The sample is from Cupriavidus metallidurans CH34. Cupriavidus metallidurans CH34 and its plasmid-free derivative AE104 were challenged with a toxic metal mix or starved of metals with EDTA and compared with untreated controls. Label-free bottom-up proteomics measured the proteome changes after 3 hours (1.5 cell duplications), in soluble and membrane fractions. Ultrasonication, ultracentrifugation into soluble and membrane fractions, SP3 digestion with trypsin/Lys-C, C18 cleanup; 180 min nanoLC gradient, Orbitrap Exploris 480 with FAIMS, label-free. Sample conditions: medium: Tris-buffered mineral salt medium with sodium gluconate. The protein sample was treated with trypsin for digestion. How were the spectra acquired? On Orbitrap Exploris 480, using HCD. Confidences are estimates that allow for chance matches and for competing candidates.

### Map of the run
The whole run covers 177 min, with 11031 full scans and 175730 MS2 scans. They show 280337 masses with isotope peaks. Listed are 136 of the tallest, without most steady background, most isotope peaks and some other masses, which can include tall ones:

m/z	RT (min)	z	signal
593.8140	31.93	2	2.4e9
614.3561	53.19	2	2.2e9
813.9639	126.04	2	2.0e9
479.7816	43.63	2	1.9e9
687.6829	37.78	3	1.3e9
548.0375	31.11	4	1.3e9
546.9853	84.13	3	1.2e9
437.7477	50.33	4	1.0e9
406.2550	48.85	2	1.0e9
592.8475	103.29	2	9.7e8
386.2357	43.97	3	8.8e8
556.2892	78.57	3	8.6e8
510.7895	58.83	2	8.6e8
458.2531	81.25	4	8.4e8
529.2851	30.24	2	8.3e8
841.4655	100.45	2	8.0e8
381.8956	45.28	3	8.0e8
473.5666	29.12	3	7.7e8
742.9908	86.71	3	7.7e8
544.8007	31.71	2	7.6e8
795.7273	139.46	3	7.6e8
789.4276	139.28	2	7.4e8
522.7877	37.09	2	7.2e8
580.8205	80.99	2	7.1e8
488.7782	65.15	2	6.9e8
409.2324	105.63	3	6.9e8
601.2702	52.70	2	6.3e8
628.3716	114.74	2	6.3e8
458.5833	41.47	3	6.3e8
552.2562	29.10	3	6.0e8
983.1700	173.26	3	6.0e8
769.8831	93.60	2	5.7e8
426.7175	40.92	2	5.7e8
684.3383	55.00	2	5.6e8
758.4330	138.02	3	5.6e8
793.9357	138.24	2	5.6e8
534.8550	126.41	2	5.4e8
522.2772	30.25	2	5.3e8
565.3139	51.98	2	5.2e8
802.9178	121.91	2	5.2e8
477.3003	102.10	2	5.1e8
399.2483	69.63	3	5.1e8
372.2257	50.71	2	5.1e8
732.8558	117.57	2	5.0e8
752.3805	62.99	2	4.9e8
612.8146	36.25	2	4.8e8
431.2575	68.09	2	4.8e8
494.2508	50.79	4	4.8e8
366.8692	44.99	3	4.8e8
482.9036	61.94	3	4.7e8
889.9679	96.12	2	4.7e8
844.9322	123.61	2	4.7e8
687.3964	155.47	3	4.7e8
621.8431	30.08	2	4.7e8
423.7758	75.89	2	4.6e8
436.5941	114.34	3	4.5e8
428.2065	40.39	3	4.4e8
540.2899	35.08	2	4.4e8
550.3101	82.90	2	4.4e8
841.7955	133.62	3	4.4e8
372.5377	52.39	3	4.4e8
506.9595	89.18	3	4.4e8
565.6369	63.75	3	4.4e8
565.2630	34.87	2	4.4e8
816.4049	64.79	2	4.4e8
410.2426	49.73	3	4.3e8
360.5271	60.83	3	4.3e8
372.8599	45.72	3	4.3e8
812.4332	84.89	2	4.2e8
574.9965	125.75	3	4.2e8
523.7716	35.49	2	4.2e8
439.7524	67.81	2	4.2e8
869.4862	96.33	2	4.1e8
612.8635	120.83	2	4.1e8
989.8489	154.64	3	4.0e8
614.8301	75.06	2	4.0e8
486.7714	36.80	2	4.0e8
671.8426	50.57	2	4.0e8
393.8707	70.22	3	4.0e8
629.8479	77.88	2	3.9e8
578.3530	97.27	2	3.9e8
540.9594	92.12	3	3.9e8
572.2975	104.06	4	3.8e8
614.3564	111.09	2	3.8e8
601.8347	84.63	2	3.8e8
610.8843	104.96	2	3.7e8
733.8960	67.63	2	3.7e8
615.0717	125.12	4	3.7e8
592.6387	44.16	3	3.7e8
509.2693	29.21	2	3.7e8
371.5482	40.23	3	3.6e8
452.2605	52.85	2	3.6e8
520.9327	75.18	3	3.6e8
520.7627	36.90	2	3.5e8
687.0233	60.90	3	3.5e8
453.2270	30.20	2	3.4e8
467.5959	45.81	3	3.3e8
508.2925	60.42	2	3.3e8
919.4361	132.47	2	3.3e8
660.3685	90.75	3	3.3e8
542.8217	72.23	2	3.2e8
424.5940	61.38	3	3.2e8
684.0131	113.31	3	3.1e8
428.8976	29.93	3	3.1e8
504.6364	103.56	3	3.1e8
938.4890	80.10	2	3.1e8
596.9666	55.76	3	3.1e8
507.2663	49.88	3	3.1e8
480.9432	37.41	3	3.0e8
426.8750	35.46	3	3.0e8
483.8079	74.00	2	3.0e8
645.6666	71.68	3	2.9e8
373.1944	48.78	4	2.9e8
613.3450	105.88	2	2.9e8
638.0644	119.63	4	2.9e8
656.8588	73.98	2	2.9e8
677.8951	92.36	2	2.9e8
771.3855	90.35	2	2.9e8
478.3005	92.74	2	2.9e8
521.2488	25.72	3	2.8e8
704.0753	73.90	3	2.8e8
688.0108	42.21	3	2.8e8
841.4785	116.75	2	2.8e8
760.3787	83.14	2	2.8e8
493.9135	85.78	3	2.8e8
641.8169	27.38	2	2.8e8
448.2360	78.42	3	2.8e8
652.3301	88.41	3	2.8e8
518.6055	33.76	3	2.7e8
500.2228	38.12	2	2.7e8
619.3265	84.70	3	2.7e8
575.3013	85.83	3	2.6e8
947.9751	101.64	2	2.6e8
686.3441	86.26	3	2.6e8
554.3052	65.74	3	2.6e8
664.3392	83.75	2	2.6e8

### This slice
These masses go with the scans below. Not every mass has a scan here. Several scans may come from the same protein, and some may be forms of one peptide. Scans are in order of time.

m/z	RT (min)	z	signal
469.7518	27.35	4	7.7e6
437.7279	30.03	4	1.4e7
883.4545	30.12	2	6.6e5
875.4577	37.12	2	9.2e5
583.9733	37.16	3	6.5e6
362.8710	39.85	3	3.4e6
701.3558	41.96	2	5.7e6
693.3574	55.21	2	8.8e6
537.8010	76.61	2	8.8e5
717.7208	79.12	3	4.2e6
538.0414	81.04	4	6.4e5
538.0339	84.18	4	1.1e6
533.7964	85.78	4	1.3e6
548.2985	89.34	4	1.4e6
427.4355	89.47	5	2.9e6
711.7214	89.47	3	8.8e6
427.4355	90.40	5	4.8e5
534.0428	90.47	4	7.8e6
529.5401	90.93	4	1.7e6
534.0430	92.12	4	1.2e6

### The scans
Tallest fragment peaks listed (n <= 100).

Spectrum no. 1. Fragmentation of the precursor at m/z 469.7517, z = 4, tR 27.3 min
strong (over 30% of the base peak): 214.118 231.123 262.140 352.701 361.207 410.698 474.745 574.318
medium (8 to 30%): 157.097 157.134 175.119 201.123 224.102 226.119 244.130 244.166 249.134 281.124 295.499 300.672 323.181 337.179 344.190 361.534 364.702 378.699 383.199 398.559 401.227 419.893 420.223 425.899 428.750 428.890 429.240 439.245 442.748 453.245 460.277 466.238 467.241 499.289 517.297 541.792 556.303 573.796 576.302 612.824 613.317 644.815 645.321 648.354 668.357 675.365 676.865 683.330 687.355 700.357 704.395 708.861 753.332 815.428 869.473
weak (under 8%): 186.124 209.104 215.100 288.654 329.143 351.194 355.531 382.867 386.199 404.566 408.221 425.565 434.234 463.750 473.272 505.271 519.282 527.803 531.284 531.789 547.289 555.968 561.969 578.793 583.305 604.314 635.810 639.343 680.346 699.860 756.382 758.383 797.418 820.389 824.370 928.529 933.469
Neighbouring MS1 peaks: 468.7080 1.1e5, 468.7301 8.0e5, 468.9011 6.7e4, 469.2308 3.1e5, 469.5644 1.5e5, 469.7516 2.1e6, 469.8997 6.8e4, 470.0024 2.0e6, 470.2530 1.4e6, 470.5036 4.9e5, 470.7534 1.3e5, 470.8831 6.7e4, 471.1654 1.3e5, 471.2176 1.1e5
Candidates, best first:
#1 KHARPNPM[Oxidation]LGT[Dehydrated]TGGVVDK (0.60)
#2 KHARPNPM[Oxidation]LGTT[Dehydrated]GGVVDK (0.30)
The doubt is over which residue is modified.
From: Large ribosomal subunit protein uL24 (rplX, Q1LI48)
Matched peaks for the leading candidate: y2 = 262.140; y3 = 361.207; y4 = 460.277; y5 = 517.297; y6 = 574.318; y7 = 675.365; y9 = 815.428; y9(2+) = 408.221; y17(3+) = 583.305; b6 = 704.395; b6(2+) = 352.701; b7(2+) = 401.227; b8(2+) = 474.745; b9(2+) = 531.284; b13(2+) = 680.346; b14(2+) = 708.861; y2-H2O = 244.130; y5-H2O = 499.289; y6-H2O = 556.303; y9-H2O = 797.418; b2-NH3 = 249.134; b6-NH3(2+) = 344.190; b14-H2O(2+) = 699.860; int(GGV) = 214.118; b9(2+) 13C = 531.789; b14-H2O(2+) 13C = 700.357

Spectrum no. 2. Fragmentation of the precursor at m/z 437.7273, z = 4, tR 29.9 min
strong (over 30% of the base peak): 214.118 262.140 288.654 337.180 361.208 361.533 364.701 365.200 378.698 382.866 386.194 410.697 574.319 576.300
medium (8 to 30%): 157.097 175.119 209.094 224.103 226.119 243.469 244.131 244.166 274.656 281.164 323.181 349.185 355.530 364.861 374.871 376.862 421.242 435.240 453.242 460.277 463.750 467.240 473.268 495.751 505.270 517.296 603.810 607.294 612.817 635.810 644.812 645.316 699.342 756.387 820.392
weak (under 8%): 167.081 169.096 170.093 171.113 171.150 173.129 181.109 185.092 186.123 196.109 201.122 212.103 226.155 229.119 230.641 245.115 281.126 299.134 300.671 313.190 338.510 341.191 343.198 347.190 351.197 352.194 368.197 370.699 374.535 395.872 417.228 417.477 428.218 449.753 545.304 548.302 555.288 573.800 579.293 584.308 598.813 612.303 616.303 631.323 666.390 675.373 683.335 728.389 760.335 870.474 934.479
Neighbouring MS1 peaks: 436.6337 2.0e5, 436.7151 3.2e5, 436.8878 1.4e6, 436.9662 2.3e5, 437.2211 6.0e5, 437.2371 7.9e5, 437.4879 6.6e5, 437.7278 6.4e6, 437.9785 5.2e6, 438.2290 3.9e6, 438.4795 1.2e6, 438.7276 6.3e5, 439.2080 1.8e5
Candidates, best first:
#1 HARPNPM[Oxidation]LGT[Dehydrated]TGGVVDK (0.70)
#2 HARPNPM[Oxidation]LGTT[Dehydrated]GGVVDK (0.15)
The doubt is over which residue is modified.
From: Large ribosomal subunit protein uL24 (rplX, Q1LI48)
Matched peaks for the leading candidate: y2 = 262.140; y3 = 361.208; y3(2+) = 181.109; y4 = 460.277; y4(2+) = 230.641; y5 = 517.296; y6 = 574.319; y7 = 675.373; b5 = 576.300; b5(2+) = 288.654; b6(2+) = 337.180; b7 = 820.392; b7(2+) = 410.697; b8(2+) = 467.240; b9(2+) = 495.751; b12(2+) = 616.303; b13(2+) = 644.812; y2-H2O = 244.131; y2-NH3 = 245.115; y3-H2O = 343.198; y8-H2O(2+) = 370.699; b3-H2O = 347.190; b7-CH4SO = 756.387; b12-H2O(2+) = 607.294; b13-H2O(2+) = 635.810; a5 = 548.302; int(GV) = 157.097; int(T[Dehydrated]T-H2O) = 167.081; int(LG) = 171.113; int(T[Dehydrated]T) = 185.092; int(PN) = 212.103; int(GGV) = 214.118; int(GT[Dehydrated]TG) = 299.134; b13(2+) 13C = 645.316

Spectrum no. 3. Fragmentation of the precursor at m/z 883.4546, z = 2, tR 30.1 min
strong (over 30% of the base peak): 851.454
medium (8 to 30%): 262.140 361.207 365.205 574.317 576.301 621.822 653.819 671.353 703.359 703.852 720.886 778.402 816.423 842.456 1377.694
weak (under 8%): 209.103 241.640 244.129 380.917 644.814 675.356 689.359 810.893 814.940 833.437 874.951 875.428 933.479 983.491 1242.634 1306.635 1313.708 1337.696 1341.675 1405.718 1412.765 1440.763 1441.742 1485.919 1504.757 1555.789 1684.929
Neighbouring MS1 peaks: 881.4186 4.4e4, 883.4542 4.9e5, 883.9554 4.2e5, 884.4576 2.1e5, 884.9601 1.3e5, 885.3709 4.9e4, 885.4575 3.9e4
Candidates, best first:
#1 HARPNPM[Oxidation]LGTTGGVVDK (0.99)
From: Large ribosomal subunit protein uL24 (rplX, Q1LI48)
Matched peaks: y2 = 262.140; y3 = 361.207; y6 = 574.317; y7 = 675.356; y9 = 833.437; y16(2+) = 814.940; b2 = 209.103; b3 = 365.205; b5 = 576.301; b8 = 933.479; b13 = 1306.635; b13(2+) = 653.819; b14 = 1405.718; b14(2+) = 703.359; b15 = 1504.757; y2-H2O = 244.129; y9-NH3 = 816.423; b13-CH4SO = 1242.634; b13-H2O(2+) = 644.814; precursor-CH4SO(2+) = 851.454; precursor-NH3(2+) = 874.951

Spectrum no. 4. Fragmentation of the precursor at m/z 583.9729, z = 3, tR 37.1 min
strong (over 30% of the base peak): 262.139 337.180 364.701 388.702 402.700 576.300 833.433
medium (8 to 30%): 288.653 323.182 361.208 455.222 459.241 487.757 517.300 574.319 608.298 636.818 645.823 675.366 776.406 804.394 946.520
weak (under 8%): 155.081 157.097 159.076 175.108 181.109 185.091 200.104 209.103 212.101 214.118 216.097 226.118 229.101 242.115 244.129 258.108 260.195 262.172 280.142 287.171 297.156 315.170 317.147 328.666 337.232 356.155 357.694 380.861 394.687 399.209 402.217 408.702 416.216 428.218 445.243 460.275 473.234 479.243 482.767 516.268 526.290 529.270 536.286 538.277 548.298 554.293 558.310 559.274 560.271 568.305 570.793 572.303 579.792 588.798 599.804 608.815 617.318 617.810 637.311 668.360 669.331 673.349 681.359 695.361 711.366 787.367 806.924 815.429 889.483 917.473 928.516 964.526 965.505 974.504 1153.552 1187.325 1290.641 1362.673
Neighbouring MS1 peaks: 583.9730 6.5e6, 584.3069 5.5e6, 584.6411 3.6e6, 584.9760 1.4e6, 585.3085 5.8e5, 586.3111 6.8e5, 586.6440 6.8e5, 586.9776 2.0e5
Compared with scan 3, this peptide measures about 16.00 Da lighter. Recurring here: that scan's b2, b5, y2, y3, y6, y7 and y9. Moved by the same mass, divided by the ion's charge: scan 3's b8 to 917.473, b13 to 1290.641, b13(2+) to 645.823, b14(2+) to 695.361, y16(2+) to 806.924.
Candidates, best first:
#1 HARPNPMLGTTGGVVDK (0.99)
From: Large ribosomal subunit protein uL24 (rplX, Q1LI48)
Matched peaks: y2 = 262.139; y3 = 361.208; y3(2+) = 181.109; y4 = 460.275; y5 = 517.300; y6 = 574.319; y7 = 675.366; y8 = 776.406; y9 = 833.433; y10 = 946.520; y16(2+) = 806.924; b2 = 209.103; b5 = 576.300; b5(2+) = 288.653; b6 = 673.349; b6(2+) = 337.180; b7 = 804.394; b7(2+) = 402.700; b8 = 917.473; b8(2+) = 459.241; b9 = 974.504; b9(2+) = 487.757; b10(2+) = 538.277; b11(2+) = 588.798; b12(2+) = 617.318; b13 = 1290.641; b13(2+) = 645.823; b14(2+) = 695.361; y2-H2O = 244.129; y9-H2O = 815.429; y9-NH3(2+) = 408.702; y10-H2O = 928.516; b5-NH3 = 559.274; b5-NH3(2+) = 280.142; b6-NH3(2+) = 328.666; b7-NH3 = 787.367; b9-NH3(2+) = 479.243; b10-H2O(2+) = 529.270; b11-H2O(2+) = 579.792; b12-H2O(2+) = 608.298; b13-H2O(2+) = 636.818; b13-NH3(2+) = 637.311; a8 = 889.483; int(GV) = 157.097; int(GT) = 159.076; int(PN) = 212.101; int(GGV) = 214.118; int(TGG) = 216.097; int(PM) = 229.101; int(GTTG) = 317.147

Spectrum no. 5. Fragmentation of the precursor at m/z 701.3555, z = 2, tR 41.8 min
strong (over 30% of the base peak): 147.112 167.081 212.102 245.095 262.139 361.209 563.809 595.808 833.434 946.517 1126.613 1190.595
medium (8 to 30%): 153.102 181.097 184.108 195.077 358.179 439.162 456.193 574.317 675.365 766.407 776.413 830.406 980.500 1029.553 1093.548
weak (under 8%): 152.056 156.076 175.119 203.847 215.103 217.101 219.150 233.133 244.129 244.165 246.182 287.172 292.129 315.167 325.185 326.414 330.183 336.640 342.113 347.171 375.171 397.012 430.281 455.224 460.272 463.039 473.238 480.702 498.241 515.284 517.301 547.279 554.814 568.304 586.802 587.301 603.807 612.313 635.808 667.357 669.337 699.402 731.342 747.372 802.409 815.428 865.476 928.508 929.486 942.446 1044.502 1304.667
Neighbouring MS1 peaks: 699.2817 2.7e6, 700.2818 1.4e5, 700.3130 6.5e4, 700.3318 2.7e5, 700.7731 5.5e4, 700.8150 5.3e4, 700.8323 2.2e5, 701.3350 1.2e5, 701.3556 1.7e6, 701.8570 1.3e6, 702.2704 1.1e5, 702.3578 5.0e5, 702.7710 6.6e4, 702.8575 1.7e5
Against scan 3, the neutral mass is about 364.20 Da lighter. The peaks in common include scan 3's y2, y3, y6, y7 and y9. Moved by the same mass: that scan's b5 to 212.102 (b2 here), b13 to 942.446 (b10 here).
Candidates, best first:
#1 PNPM[Oxidation]LGTTGGVVDK (0.99)
From: Large ribosomal subunit protein uL24 (rplX, Q1LI48)
Matched peaks: y1 = 147.112; y2 = 262.139; y3 = 361.209; y4 = 460.272; y5 = 517.301; y6 = 574.317; y7 = 675.365; y8 = 776.413; y9 = 833.434; y10 = 946.517; y11 = 1093.548; y11(2+) = 547.279; y12 = 1190.595; y12(2+) = 595.808; y13 = 1304.667; b2 = 212.102; b4 = 456.193; b10 = 942.446; y2-H2O = 244.129; y9-H2O = 815.428; y10-H2O = 928.508; y10-NH3 = 929.486; y11-CH4SO = 1029.553; y11-CH4SO(2+) = 515.284; y12-CH4SO = 1126.613; y12-CH4SO(2+) = 563.809; y12-H2O(2+) = 586.802; y12-NH3(2+) = 587.301; b2-NH3 = 195.077; b3-NH3 = 292.129; b4-NH3 = 439.162; a2 = 184.108; int(VD) = 215.103; int(PM[Oxidation]-CO) = 217.101; int(PM[Oxidation]) = 245.095; int(TGGV) = 315.167; int(PM[Oxidation]L) = 358.179

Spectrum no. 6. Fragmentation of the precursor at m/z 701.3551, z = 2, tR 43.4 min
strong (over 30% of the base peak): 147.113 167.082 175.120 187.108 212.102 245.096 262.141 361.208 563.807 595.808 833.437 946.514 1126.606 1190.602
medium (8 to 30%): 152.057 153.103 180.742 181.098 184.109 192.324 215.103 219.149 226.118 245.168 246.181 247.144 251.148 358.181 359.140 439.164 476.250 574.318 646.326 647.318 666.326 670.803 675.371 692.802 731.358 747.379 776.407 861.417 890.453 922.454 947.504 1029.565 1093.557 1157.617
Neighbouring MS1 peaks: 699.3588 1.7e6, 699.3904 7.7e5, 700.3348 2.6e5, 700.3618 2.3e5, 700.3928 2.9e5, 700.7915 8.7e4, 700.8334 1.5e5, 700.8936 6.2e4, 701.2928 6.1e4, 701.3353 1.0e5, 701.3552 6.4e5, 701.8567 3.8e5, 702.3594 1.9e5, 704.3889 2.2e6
Same precursor as scan 5, but 2 min later. Recurring here: that scan's y6, y7, y8, y9, y10, y11, y12 and y12(2+).
Candidates, best first:
#1 PNPM[Oxidation]LGTTGGVVDK (0.99)
From: Large ribosomal subunit protein uL24 (rplX, Q1LI48)
Matched peaks: y1 = 147.113; y2 = 262.141; y3 = 361.208; y6 = 574.318; y7 = 675.371; y8 = 776.407; y9 = 833.437; y10 = 946.514; y11 = 1093.557; y12 = 1190.602; y12(2+) = 595.808; b2 = 212.102; y12-CH4SO = 1126.606; y12-CH4SO(2+) = 563.807; b4-NH3 = 439.164; a2 = 184.109; int(VD-CO) = 187.108; int(VD) = 215.103; int(PM[Oxidation]) = 245.096; int(PM[Oxidation]L) = 358.181; int(NPM[Oxidation]) = 359.140

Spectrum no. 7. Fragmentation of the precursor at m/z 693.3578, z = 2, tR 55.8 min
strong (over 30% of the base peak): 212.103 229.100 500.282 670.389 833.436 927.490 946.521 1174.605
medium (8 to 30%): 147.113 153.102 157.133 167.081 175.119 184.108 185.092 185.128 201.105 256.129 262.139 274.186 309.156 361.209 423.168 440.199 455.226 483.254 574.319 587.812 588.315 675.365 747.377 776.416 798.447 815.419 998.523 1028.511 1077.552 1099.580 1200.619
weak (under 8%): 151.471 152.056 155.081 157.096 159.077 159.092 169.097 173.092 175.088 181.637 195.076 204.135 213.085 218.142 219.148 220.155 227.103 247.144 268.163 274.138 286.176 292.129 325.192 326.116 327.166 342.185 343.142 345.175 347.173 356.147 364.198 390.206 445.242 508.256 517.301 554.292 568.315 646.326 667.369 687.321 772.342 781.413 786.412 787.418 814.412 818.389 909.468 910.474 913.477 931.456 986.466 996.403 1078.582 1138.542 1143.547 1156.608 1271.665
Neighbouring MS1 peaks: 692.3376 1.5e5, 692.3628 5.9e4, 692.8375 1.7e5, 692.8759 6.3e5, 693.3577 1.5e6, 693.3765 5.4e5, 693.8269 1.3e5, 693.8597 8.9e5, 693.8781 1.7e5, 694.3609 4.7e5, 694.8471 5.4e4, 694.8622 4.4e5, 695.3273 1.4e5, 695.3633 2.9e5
Compared with scan 6, the neutral mass is about 15.99 Da lighter. Shared peaks include scan 6's y1, y2, y3, y6, y7, y8, y9 and y10. Shifted by that mass, divided by the ion's charge: that scan's y11 to 1077.552, y12 to 1174.605, y12(2+) to 587.812.
Candidates, best first:
#1 PNPMLGTTGGVVDK (0.95)
From: Large ribosomal subunit protein uL24 (rplX, Q1LI48)
Matched peaks: y1 = 147.113; y2 = 262.139; y3 = 361.209; y5 = 517.301; y6 = 574.319; y7 = 675.365; y8 = 776.416; y9 = 833.436; y10 = 946.521; y11 = 1077.552; y12 = 1174.605; y12(2+) = 587.812; b2 = 212.103; b3 = 309.156; b4 = 440.199; y9-H2O = 815.419; y12-H2O = 1156.608; b2-NH3 = 195.076; b3-NH3 = 292.129; b4-NH3 = 423.168; a2 = 184.108; int(GV) = 157.096; int(GT) = 159.077; int(PM-CO) = 201.105; int(PM) = 229.100; int(PML) = 342.185; int(NPM) = 343.142; y12(2+) 13C = 588.315

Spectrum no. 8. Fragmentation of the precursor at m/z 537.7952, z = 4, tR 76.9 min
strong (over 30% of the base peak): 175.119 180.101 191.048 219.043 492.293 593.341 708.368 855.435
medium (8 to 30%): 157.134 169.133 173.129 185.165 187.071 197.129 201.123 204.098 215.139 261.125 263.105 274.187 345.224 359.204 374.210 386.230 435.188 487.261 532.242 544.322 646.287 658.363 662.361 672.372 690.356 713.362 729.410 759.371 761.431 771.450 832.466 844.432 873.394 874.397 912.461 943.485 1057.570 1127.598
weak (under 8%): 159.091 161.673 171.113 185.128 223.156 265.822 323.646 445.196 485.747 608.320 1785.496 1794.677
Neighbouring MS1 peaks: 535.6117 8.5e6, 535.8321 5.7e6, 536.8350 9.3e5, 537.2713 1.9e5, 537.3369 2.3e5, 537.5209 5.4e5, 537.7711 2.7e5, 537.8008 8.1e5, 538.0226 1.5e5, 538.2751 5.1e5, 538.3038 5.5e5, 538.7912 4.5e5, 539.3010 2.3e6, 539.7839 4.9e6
Candidates, best first:
#1 LM[Oxidation]PLHISNVALVDANGKPSR (0.99)
From: Large ribosomal subunit protein uL24 (rplX, Q1LI48)
Matched peaks: y1 = 175.119; y3 = 359.204; y5 = 544.322; y6 = 658.363; y7 = 729.410; y8 = 844.432; y9 = 943.485; y11 = 1127.598; b2 = 261.125; b5 = 608.320; y13-NH3(2+) = 662.361; b2-CH4SO = 197.129

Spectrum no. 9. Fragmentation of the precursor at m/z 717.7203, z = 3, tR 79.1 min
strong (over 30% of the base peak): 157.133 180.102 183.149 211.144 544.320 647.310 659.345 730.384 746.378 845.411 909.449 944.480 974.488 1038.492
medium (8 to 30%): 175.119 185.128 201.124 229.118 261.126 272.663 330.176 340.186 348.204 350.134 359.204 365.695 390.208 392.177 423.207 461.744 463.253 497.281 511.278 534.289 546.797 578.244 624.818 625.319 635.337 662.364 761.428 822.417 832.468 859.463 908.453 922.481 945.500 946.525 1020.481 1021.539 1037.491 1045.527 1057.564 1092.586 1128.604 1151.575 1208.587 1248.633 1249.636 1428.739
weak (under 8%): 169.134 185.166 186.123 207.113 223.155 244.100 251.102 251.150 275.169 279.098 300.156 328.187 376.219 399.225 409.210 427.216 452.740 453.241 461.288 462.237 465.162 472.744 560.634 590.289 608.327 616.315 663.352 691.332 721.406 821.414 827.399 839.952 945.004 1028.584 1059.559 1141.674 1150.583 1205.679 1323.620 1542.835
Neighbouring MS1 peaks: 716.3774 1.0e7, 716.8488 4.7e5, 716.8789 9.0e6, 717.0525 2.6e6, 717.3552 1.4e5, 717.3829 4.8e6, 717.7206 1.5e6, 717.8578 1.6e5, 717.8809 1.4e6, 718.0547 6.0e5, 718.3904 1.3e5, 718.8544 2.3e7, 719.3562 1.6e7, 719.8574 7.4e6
Candidates, best first:
#1 LM[Oxidation]PLHISNVALVDAN[Deamidated]GKPSR picked at isotope +2 (0.90)
From: Large ribosomal subunit protein uL24 (rplX, Q1LI48)
Matched peaks: y1 = 175.119; y3 = 359.204; y5 = 544.320; y5(2+) = 272.663; y6 = 659.345; y6(2+) = 330.176; y7 = 730.384; y7(2+) = 365.695; y8 = 845.411; y8(2+) = 423.207; y9 = 944.480; y9(2+) = 472.744; y10 = 1057.564; y11 = 1128.604; y14 = 1428.739; y16(2+) = 839.952; b2 = 261.126; b5 = 608.327; b6 = 721.406; b8 = 922.481; b8(2+) = 461.744; b9(2+) = 511.278; b10 = 1092.586; b10(2+) = 546.797; b11 = 1205.679; y8-H2O = 827.399; b8-H2O(2+) = 452.740; b10-CH4SO = 1028.584; b11-CH4SO = 1141.674; int(LVD) = 328.187; int(PLH) = 348.204; int(ALVD) = 399.225; int(PLHI) = 461.288; int(PLHISN) = 662.364; b8-H2O(2+) 13C = 453.241

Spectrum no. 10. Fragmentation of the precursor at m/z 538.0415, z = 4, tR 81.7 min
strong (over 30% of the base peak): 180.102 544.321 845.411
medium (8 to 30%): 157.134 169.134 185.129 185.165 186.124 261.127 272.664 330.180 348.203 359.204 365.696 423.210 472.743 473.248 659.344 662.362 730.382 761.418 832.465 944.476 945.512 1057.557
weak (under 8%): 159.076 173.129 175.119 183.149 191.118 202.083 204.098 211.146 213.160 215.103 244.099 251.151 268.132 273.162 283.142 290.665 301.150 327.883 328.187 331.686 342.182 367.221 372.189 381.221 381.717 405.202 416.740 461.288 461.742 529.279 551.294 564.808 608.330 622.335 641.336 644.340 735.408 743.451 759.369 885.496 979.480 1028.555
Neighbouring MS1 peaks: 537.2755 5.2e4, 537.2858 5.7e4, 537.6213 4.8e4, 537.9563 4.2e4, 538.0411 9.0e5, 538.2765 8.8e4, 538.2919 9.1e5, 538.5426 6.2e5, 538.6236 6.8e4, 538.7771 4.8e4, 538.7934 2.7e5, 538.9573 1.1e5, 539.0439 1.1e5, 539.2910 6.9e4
Relative to scan 8, the neutral mass is about 0.99 Da heavier. Recurring here: that scan's b2, b5, y1, y3 and y5. Moved by the same mass: that scan's y6 to 659.344, y7 to 730.382, y8 to 845.411, y9 to 944.476.
Candidates, best first:
#1 LM[Oxidation]PLHISNVALVDAN[Deamidated]GKPSR (0.99)
From: Large ribosomal subunit protein uL24 (rplX, Q1LI48)
Matched peaks: y1 = 175.119; y3 = 359.204; y5 = 544.321; y5(2+) = 272.664; y6 = 659.344; y6(2+) = 330.180; y7 = 730.382; y7(2+) = 365.696; y8 = 845.411; y8(2+) = 423.210; y9 = 944.476; y9(2+) = 472.743; y10 = 1057.557; y10(2+) = 529.279; y11(2+) = 564.808; b2 = 261.127; b5 = 608.330; b8(2+) = 461.742; y3-NH3 = 342.182; y6-H2O = 641.336; y13-H2O(2+) = 662.362; int(AL-CO) = 157.134; int(PL-CO) = 183.149; int(AL) = 185.129; int(LV-CO) = 185.165; int(GK) = 186.124; int(SN) = 202.083; int(PL) = 211.146; int(LV) = 213.160; int(VD) = 215.103; int(LH) = 251.151; int(SNV-H2O) = 283.142; int(SNV) = 301.150; int(LVD) = 328.187; int(PLH) = 348.203; int(SNVA) = 372.189; int(PLHI) = 461.288; y9(2+) 13C = 473.248

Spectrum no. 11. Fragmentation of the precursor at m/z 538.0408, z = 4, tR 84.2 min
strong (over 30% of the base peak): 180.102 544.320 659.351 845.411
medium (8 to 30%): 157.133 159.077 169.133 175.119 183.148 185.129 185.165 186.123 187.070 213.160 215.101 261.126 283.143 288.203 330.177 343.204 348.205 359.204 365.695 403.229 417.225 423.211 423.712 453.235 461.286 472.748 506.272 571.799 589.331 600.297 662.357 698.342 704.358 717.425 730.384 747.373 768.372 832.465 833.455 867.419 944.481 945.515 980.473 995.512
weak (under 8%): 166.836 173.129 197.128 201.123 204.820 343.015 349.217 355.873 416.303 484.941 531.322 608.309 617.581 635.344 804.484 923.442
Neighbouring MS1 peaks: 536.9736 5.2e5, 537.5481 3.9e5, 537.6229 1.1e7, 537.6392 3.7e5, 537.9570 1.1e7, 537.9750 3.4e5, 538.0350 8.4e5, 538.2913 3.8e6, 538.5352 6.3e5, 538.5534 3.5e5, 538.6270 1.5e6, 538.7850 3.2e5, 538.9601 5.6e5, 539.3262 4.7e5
Same precursor as scan 10, but 2 min later. The peaks in common include scan 10's y6, y6(2+), y7, y7(2+), y8, y8(2+), y9 and y9(2+).
Candidates, best first:
#1 LM[Oxidation]PLHISNVALVDAN[Deamidated]GKPSR (0.90)
From: Large ribosomal subunit protein uL24 (rplX, Q1LI48)
Matched peaks: y1 = 175.119; y3 = 359.204; y5 = 544.320; y6 = 659.351; y6(2+) = 330.177; y7 = 730.384; y7(2+) = 365.695; y8 = 845.411; y8(2+) = 423.211; y9 = 944.481; y9(2+) = 472.748; b2 = 261.126; y13-H2O(2+) = 662.357; b2-CH4SO = 197.128; b8-NH3(2+) = 453.235; int(PLH) = 348.205; int(PLHI) = 461.286

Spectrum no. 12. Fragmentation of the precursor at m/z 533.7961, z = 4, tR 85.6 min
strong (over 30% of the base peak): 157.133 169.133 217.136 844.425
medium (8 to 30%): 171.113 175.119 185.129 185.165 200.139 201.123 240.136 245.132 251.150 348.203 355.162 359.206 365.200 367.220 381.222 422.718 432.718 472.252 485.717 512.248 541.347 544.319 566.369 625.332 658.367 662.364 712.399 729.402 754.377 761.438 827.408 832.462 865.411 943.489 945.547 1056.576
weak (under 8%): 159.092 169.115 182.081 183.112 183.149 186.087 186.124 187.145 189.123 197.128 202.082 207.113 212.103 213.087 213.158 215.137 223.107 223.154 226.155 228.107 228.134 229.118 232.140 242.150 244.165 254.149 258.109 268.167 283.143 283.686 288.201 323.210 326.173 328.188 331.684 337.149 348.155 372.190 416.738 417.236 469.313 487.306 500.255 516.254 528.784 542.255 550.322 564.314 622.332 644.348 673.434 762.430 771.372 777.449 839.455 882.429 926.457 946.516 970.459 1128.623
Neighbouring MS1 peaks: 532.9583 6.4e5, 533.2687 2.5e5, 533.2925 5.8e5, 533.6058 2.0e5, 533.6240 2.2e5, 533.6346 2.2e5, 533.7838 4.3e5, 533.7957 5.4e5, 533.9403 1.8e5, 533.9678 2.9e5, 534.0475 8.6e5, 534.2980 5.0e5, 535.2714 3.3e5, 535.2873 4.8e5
Against scan 8, the neutral mass is about 16.00 Da lighter. The peaks in common include scan 8's y1, y3, y5, y6, y7, y8 and y9. Moved by the same mass: that scan's b2 to 245.132.
Candidates, best first:
#1 LMPLHISNVALVDANGKPSR (0.99)
From: Large ribosomal subunit protein uL24 (rplX, Q1LI48)
Matched peaks: y1 = 175.119; y3 = 359.206; y4 = 487.306; y5 = 544.319; y6 = 658.367; y7 = 729.402; y7(2+) = 365.200; y8 = 844.425; y8(2+) = 422.718; y9 = 943.489; y9(2+) = 472.252; y10 = 1056.576; y10(2+) = 528.784; y11(2+) = 564.314; y16(2+) = 839.455; b2 = 245.132; y8-NH3 = 827.408; y9-NH3 = 926.457; y13-NH3(2+) = 662.364; a2 = 217.136; int(LVD) = 328.188; int(PLH) = 348.203; int(SNVA) = 372.190

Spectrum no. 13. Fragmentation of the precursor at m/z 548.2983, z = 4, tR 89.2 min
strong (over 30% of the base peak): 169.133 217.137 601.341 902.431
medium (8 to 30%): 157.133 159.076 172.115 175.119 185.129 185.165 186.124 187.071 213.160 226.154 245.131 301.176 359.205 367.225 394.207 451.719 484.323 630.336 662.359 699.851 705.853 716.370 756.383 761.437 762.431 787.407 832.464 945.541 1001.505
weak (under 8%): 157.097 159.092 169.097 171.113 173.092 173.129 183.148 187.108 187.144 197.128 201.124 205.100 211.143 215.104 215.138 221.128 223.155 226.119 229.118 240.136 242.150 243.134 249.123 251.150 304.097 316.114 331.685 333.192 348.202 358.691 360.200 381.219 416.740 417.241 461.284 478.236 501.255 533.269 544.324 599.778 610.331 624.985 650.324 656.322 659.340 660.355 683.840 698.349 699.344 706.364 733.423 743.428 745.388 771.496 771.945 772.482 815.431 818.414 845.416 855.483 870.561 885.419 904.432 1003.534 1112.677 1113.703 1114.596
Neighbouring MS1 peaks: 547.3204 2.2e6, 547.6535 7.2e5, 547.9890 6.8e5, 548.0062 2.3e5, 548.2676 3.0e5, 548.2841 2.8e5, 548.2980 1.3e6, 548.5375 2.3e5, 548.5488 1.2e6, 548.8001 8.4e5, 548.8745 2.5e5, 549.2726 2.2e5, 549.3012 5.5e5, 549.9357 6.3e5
Candidates, best first:
#1 LMPLHISNVALVDANGK[Carboxymethyl]PSR (0.30)
From: Large ribosomal subunit protein uL24 (rplX, Q1LI48), if the peptide is right
Matched peaks: y1 = 175.119; y3 = 359.205; y6 = 716.370; y6(2+) = 358.691; y7 = 787.407; y7(2+) = 394.207; y8 = 902.431; y8(2+) = 451.719; y9 = 1001.505; y9(2+) = 501.255; y10 = 1114.596; b2 = 245.131; y6-H2O = 698.349; y6-NH3 = 699.344; y8-NH3 = 885.419; a2 = 217.137; int(PLH) = 348.202; int(PLHISN) = 662.359

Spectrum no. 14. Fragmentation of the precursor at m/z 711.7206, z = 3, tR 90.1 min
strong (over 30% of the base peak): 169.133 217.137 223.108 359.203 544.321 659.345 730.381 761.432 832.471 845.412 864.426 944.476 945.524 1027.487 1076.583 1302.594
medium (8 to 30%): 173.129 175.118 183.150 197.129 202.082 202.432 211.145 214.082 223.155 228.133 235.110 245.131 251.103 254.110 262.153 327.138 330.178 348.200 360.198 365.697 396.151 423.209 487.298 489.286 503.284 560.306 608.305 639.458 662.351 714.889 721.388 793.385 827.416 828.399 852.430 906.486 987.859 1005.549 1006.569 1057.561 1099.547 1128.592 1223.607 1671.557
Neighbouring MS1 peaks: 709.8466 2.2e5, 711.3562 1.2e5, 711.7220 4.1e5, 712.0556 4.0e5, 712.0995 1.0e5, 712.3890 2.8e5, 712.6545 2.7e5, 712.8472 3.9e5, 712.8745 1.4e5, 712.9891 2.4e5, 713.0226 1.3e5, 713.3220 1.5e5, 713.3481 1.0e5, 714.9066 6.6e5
Relative to scan 12, this peptide measures about 0.98 Da heavier. Recurring here: scan 12's b2, y1, y3, y4 and y5. Shifted by that mass, divided by the ion's charge: scan 12's y6 to 659.345, y7 to 730.381, y7(2+) to 365.697, y8 to 845.412, y8(2+) to 423.209.
Candidates, best first:
#1 LMPLHISNVALVDAN[Deamidated]GKPSR (0.99)
From: Large ribosomal subunit protein uL24 (rplX, Q1LI48)
Matched peaks: y1 = 175.118; y2 = 262.153; y3 = 359.203; y4 = 487.298; y5 = 544.321; y6 = 659.345; y6(2+) = 330.178; y7 = 730.381; y7(2+) = 365.697; y8 = 845.412; y8(2+) = 423.209; y9 = 944.476; y10 = 1057.561; y11 = 1128.592; b2 = 245.131; b8 = 906.486; b9 = 1005.549; b9(2+) = 503.284; b10 = 1076.583; y13-H2O(2+) = 662.351; a2 = 217.137; int(PL-CO) = 183.150; int(SN) = 202.082; int(PL) = 211.145; int(PLH) = 348.200

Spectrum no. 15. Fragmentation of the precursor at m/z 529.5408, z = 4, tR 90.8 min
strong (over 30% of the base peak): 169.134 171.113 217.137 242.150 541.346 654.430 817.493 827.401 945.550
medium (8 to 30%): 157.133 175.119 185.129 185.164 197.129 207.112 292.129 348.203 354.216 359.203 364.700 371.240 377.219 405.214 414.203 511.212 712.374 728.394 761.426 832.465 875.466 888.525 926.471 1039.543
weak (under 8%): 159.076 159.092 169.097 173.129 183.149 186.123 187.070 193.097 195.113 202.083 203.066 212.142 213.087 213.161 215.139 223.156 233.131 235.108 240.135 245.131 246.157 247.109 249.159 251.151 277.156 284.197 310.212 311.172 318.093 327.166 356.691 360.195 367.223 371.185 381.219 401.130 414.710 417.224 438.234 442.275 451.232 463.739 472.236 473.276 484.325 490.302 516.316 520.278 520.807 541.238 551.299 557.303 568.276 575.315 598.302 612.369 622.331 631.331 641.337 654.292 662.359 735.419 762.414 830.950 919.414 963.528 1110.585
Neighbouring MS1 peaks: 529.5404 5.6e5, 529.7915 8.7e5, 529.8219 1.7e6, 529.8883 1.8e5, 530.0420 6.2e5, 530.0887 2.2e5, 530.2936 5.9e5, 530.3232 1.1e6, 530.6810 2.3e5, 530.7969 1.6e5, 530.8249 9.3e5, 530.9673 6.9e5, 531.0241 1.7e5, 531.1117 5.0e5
Relative to scan 12, this peptide measures about 17.02 Da lighter. Recurring here: scan 12's b2, y1 and y3. Shifted by that mass, divided by the ion's charge: that scan's y6 to 641.337, y7 to 712.374, y7(2+) to 356.691, y8 to 827.401, y8(2+) to 414.203.
Candidates, best first:
#1 LMPLHISNVALVDAN[Ammonia-loss]GKPSR (0.70)
From: Large ribosomal subunit protein uL24 (rplX, Q1LI48), if the peptide is right
Matched peaks: y1 = 175.119; y3 = 359.203; y6 = 641.337; y7 = 712.374; y7(2+) = 356.691; y8 = 827.401; y8(2+) = 414.203; y9 = 926.471; y9(2+) = 463.739; y10 = 1039.543; y10(2+) = 520.278; y11 = 1110.585; y13(2+) = 662.359; y15(2+) = 762.414; y16(2+) = 830.950; b2 = 245.131; a2 = 217.137

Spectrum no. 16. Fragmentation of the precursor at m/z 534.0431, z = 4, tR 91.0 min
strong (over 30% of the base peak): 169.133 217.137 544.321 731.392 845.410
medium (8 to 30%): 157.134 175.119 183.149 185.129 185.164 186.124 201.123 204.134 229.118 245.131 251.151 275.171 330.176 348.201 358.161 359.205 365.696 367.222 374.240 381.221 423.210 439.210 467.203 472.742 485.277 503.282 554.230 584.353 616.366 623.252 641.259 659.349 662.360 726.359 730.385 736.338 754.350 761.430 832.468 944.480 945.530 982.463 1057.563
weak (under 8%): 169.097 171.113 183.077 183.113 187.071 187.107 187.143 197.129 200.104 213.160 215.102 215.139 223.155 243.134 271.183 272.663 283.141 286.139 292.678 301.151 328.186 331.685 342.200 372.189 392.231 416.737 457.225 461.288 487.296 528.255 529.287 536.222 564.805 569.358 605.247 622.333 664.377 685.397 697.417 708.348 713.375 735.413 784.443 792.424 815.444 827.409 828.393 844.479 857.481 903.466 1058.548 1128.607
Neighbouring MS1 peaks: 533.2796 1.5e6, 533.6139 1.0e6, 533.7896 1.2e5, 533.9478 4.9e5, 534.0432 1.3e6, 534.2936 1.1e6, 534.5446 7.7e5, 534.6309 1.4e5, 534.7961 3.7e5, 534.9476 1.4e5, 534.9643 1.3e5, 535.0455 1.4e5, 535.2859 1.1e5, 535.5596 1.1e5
Same neutral mass as scan 14, at another charge. Shared peaks include scan 14's y6(2+), y7, y7(2+), y8, y8(2+), y9, y10 and y11.
Candidates, best first:
#1 LMPLHISNVALVDAN[Deamidated]GKPSR (0.99)
From: Large ribosomal subunit protein uL24 (rplX, Q1LI48)
Matched peaks: y1 = 175.119; y3 = 359.205; y4 = 487.296; y5 = 544.321; y5(2+) = 272.663; y6 = 659.349; y6(2+) = 330.176; y7 = 730.385; y7(2+) = 365.696; y8 = 845.410; y8(2+) = 423.210; y9 = 944.480; y9(2+) = 472.742; y10 = 1057.563; y10(2+) = 529.287; y11 = 1128.607; y11(2+) = 564.805; b2 = 245.131; b9(2+) = 503.282; y8-H2O = 827.409; y8-NH3 = 828.393; y13-H2O(2+) = 662.360; a2 = 217.137; int(SNV-H2O) = 283.141; int(VDA) = 286.139; int(SNV) = 301.151; int(LVD) = 328.186; int(PLH) = 348.201; int(SNVA) = 372.189; int(PLHI) = 461.288

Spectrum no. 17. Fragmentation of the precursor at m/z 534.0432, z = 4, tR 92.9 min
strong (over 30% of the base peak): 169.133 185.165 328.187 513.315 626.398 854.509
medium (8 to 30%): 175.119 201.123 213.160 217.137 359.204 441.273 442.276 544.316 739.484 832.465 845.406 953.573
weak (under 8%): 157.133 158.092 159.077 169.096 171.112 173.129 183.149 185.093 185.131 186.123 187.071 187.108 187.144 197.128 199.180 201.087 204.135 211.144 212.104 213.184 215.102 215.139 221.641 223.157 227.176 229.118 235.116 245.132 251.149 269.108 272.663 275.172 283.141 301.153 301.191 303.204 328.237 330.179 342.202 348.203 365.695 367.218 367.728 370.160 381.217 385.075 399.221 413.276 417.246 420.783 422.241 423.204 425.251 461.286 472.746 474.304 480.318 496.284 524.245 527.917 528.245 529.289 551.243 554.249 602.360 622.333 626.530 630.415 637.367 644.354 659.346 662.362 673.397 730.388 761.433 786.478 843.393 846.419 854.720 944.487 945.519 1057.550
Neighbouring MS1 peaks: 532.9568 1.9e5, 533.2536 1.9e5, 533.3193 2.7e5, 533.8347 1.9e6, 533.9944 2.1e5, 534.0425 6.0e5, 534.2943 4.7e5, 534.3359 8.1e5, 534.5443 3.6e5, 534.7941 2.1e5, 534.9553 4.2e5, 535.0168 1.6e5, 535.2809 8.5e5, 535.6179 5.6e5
The same precursor as scan 16, but 2 min later. The peaks in common include that scan's y7, y7(2+), y8, y8(2+), y9, y9(2+), y10 and y10(2+).
Candidates, best first:
#1 LMPLHISNVALVDAN[Deamidated]GKPSR (0.90)
From: Large ribosomal subunit protein uL24 (rplX, Q1LI48)
Matched peaks: y1 = 175.119; y3 = 359.204; y5 = 544.316; y5(2+) = 272.663; y6 = 659.346; y6(2+) = 330.179; y7 = 730.388; y7(2+) = 365.695; y8 = 845.406; y8(2+) = 423.204; y9 = 944.487; y9(2+) = 472.746; y10 = 1057.550; y10(2+) = 529.289; b2 = 245.132; y1-NH3 = 158.092; y13-H2O(2+) = 662.362; a2 = 217.137

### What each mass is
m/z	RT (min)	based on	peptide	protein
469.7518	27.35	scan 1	KHARPNPM[Oxidation]LGT[Dehydrated]TGGVVDK (site uncertain)	rplX
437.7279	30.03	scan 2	HARPNPM[Oxidation]LGT[Dehydrated]TGGVVDK (site uncertain)	rplX
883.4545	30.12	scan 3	HARPNPM[Oxidation]LGTTGGVVDK	rplX
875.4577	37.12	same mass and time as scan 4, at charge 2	HARPNPMLGTTGGVVDK	rplX
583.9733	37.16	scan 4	HARPNPMLGTTGGVVDK	rplX
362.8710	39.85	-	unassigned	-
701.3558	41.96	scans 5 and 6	PNPM[Oxidation]LGTTGGVVDK	rplX
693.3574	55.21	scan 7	PNPMLGTTGGVVDK	rplX
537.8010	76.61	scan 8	LM[Oxidation]PLHISNVALVDANGKPSR	rplX
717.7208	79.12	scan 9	LM[Oxidation]PLHISNVALVDAN[Deamidated]GKPSR picked at isotope +2	rplX
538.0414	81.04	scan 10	LM[Oxidation]PLHISNVALVDAN[Deamidated]GKPSR	rplX
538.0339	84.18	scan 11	LM[Oxidation]PLHISNVALVDAN[Deamidated]GKPSR	rplX
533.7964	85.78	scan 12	LMPLHISNVALVDANGKPSR	rplX
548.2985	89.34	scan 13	LMPLHISNVALVDANGK[Carboxymethyl]PSR (only a guess)	rplX, if the peptide is right
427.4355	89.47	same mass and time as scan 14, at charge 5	LMPLHISNVALVDAN[Deamidated]GKPSR	rplX
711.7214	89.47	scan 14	LMPLHISNVALVDAN[Deamidated]GKPSR	rplX
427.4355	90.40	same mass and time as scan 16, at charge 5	LMPLHISNVALVDAN[Deamidated]GKPSR	rplX
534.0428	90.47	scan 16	LMPLHISNVALVDAN[Deamidated]GKPSR	rplX
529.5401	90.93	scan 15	LMPLHISNVALVDAN[Ammonia-loss]GKPSR (uncertain)	rplX, if the peptide is right
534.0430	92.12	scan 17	LMPLHISNVALVDAN[Deamidated]GKPSR	rplX

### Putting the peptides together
- Scans 1, 2, 3, 4, 5, 6, 7, 8, 9, 10, 11, 12, 14, 16 and 17: 4 peptides of Large ribosomal subunit protein uL24 (rplX, Q1LI48). These scans cover residues 42-79 of its 102 residues. Scans 13 and 15 may belong here too.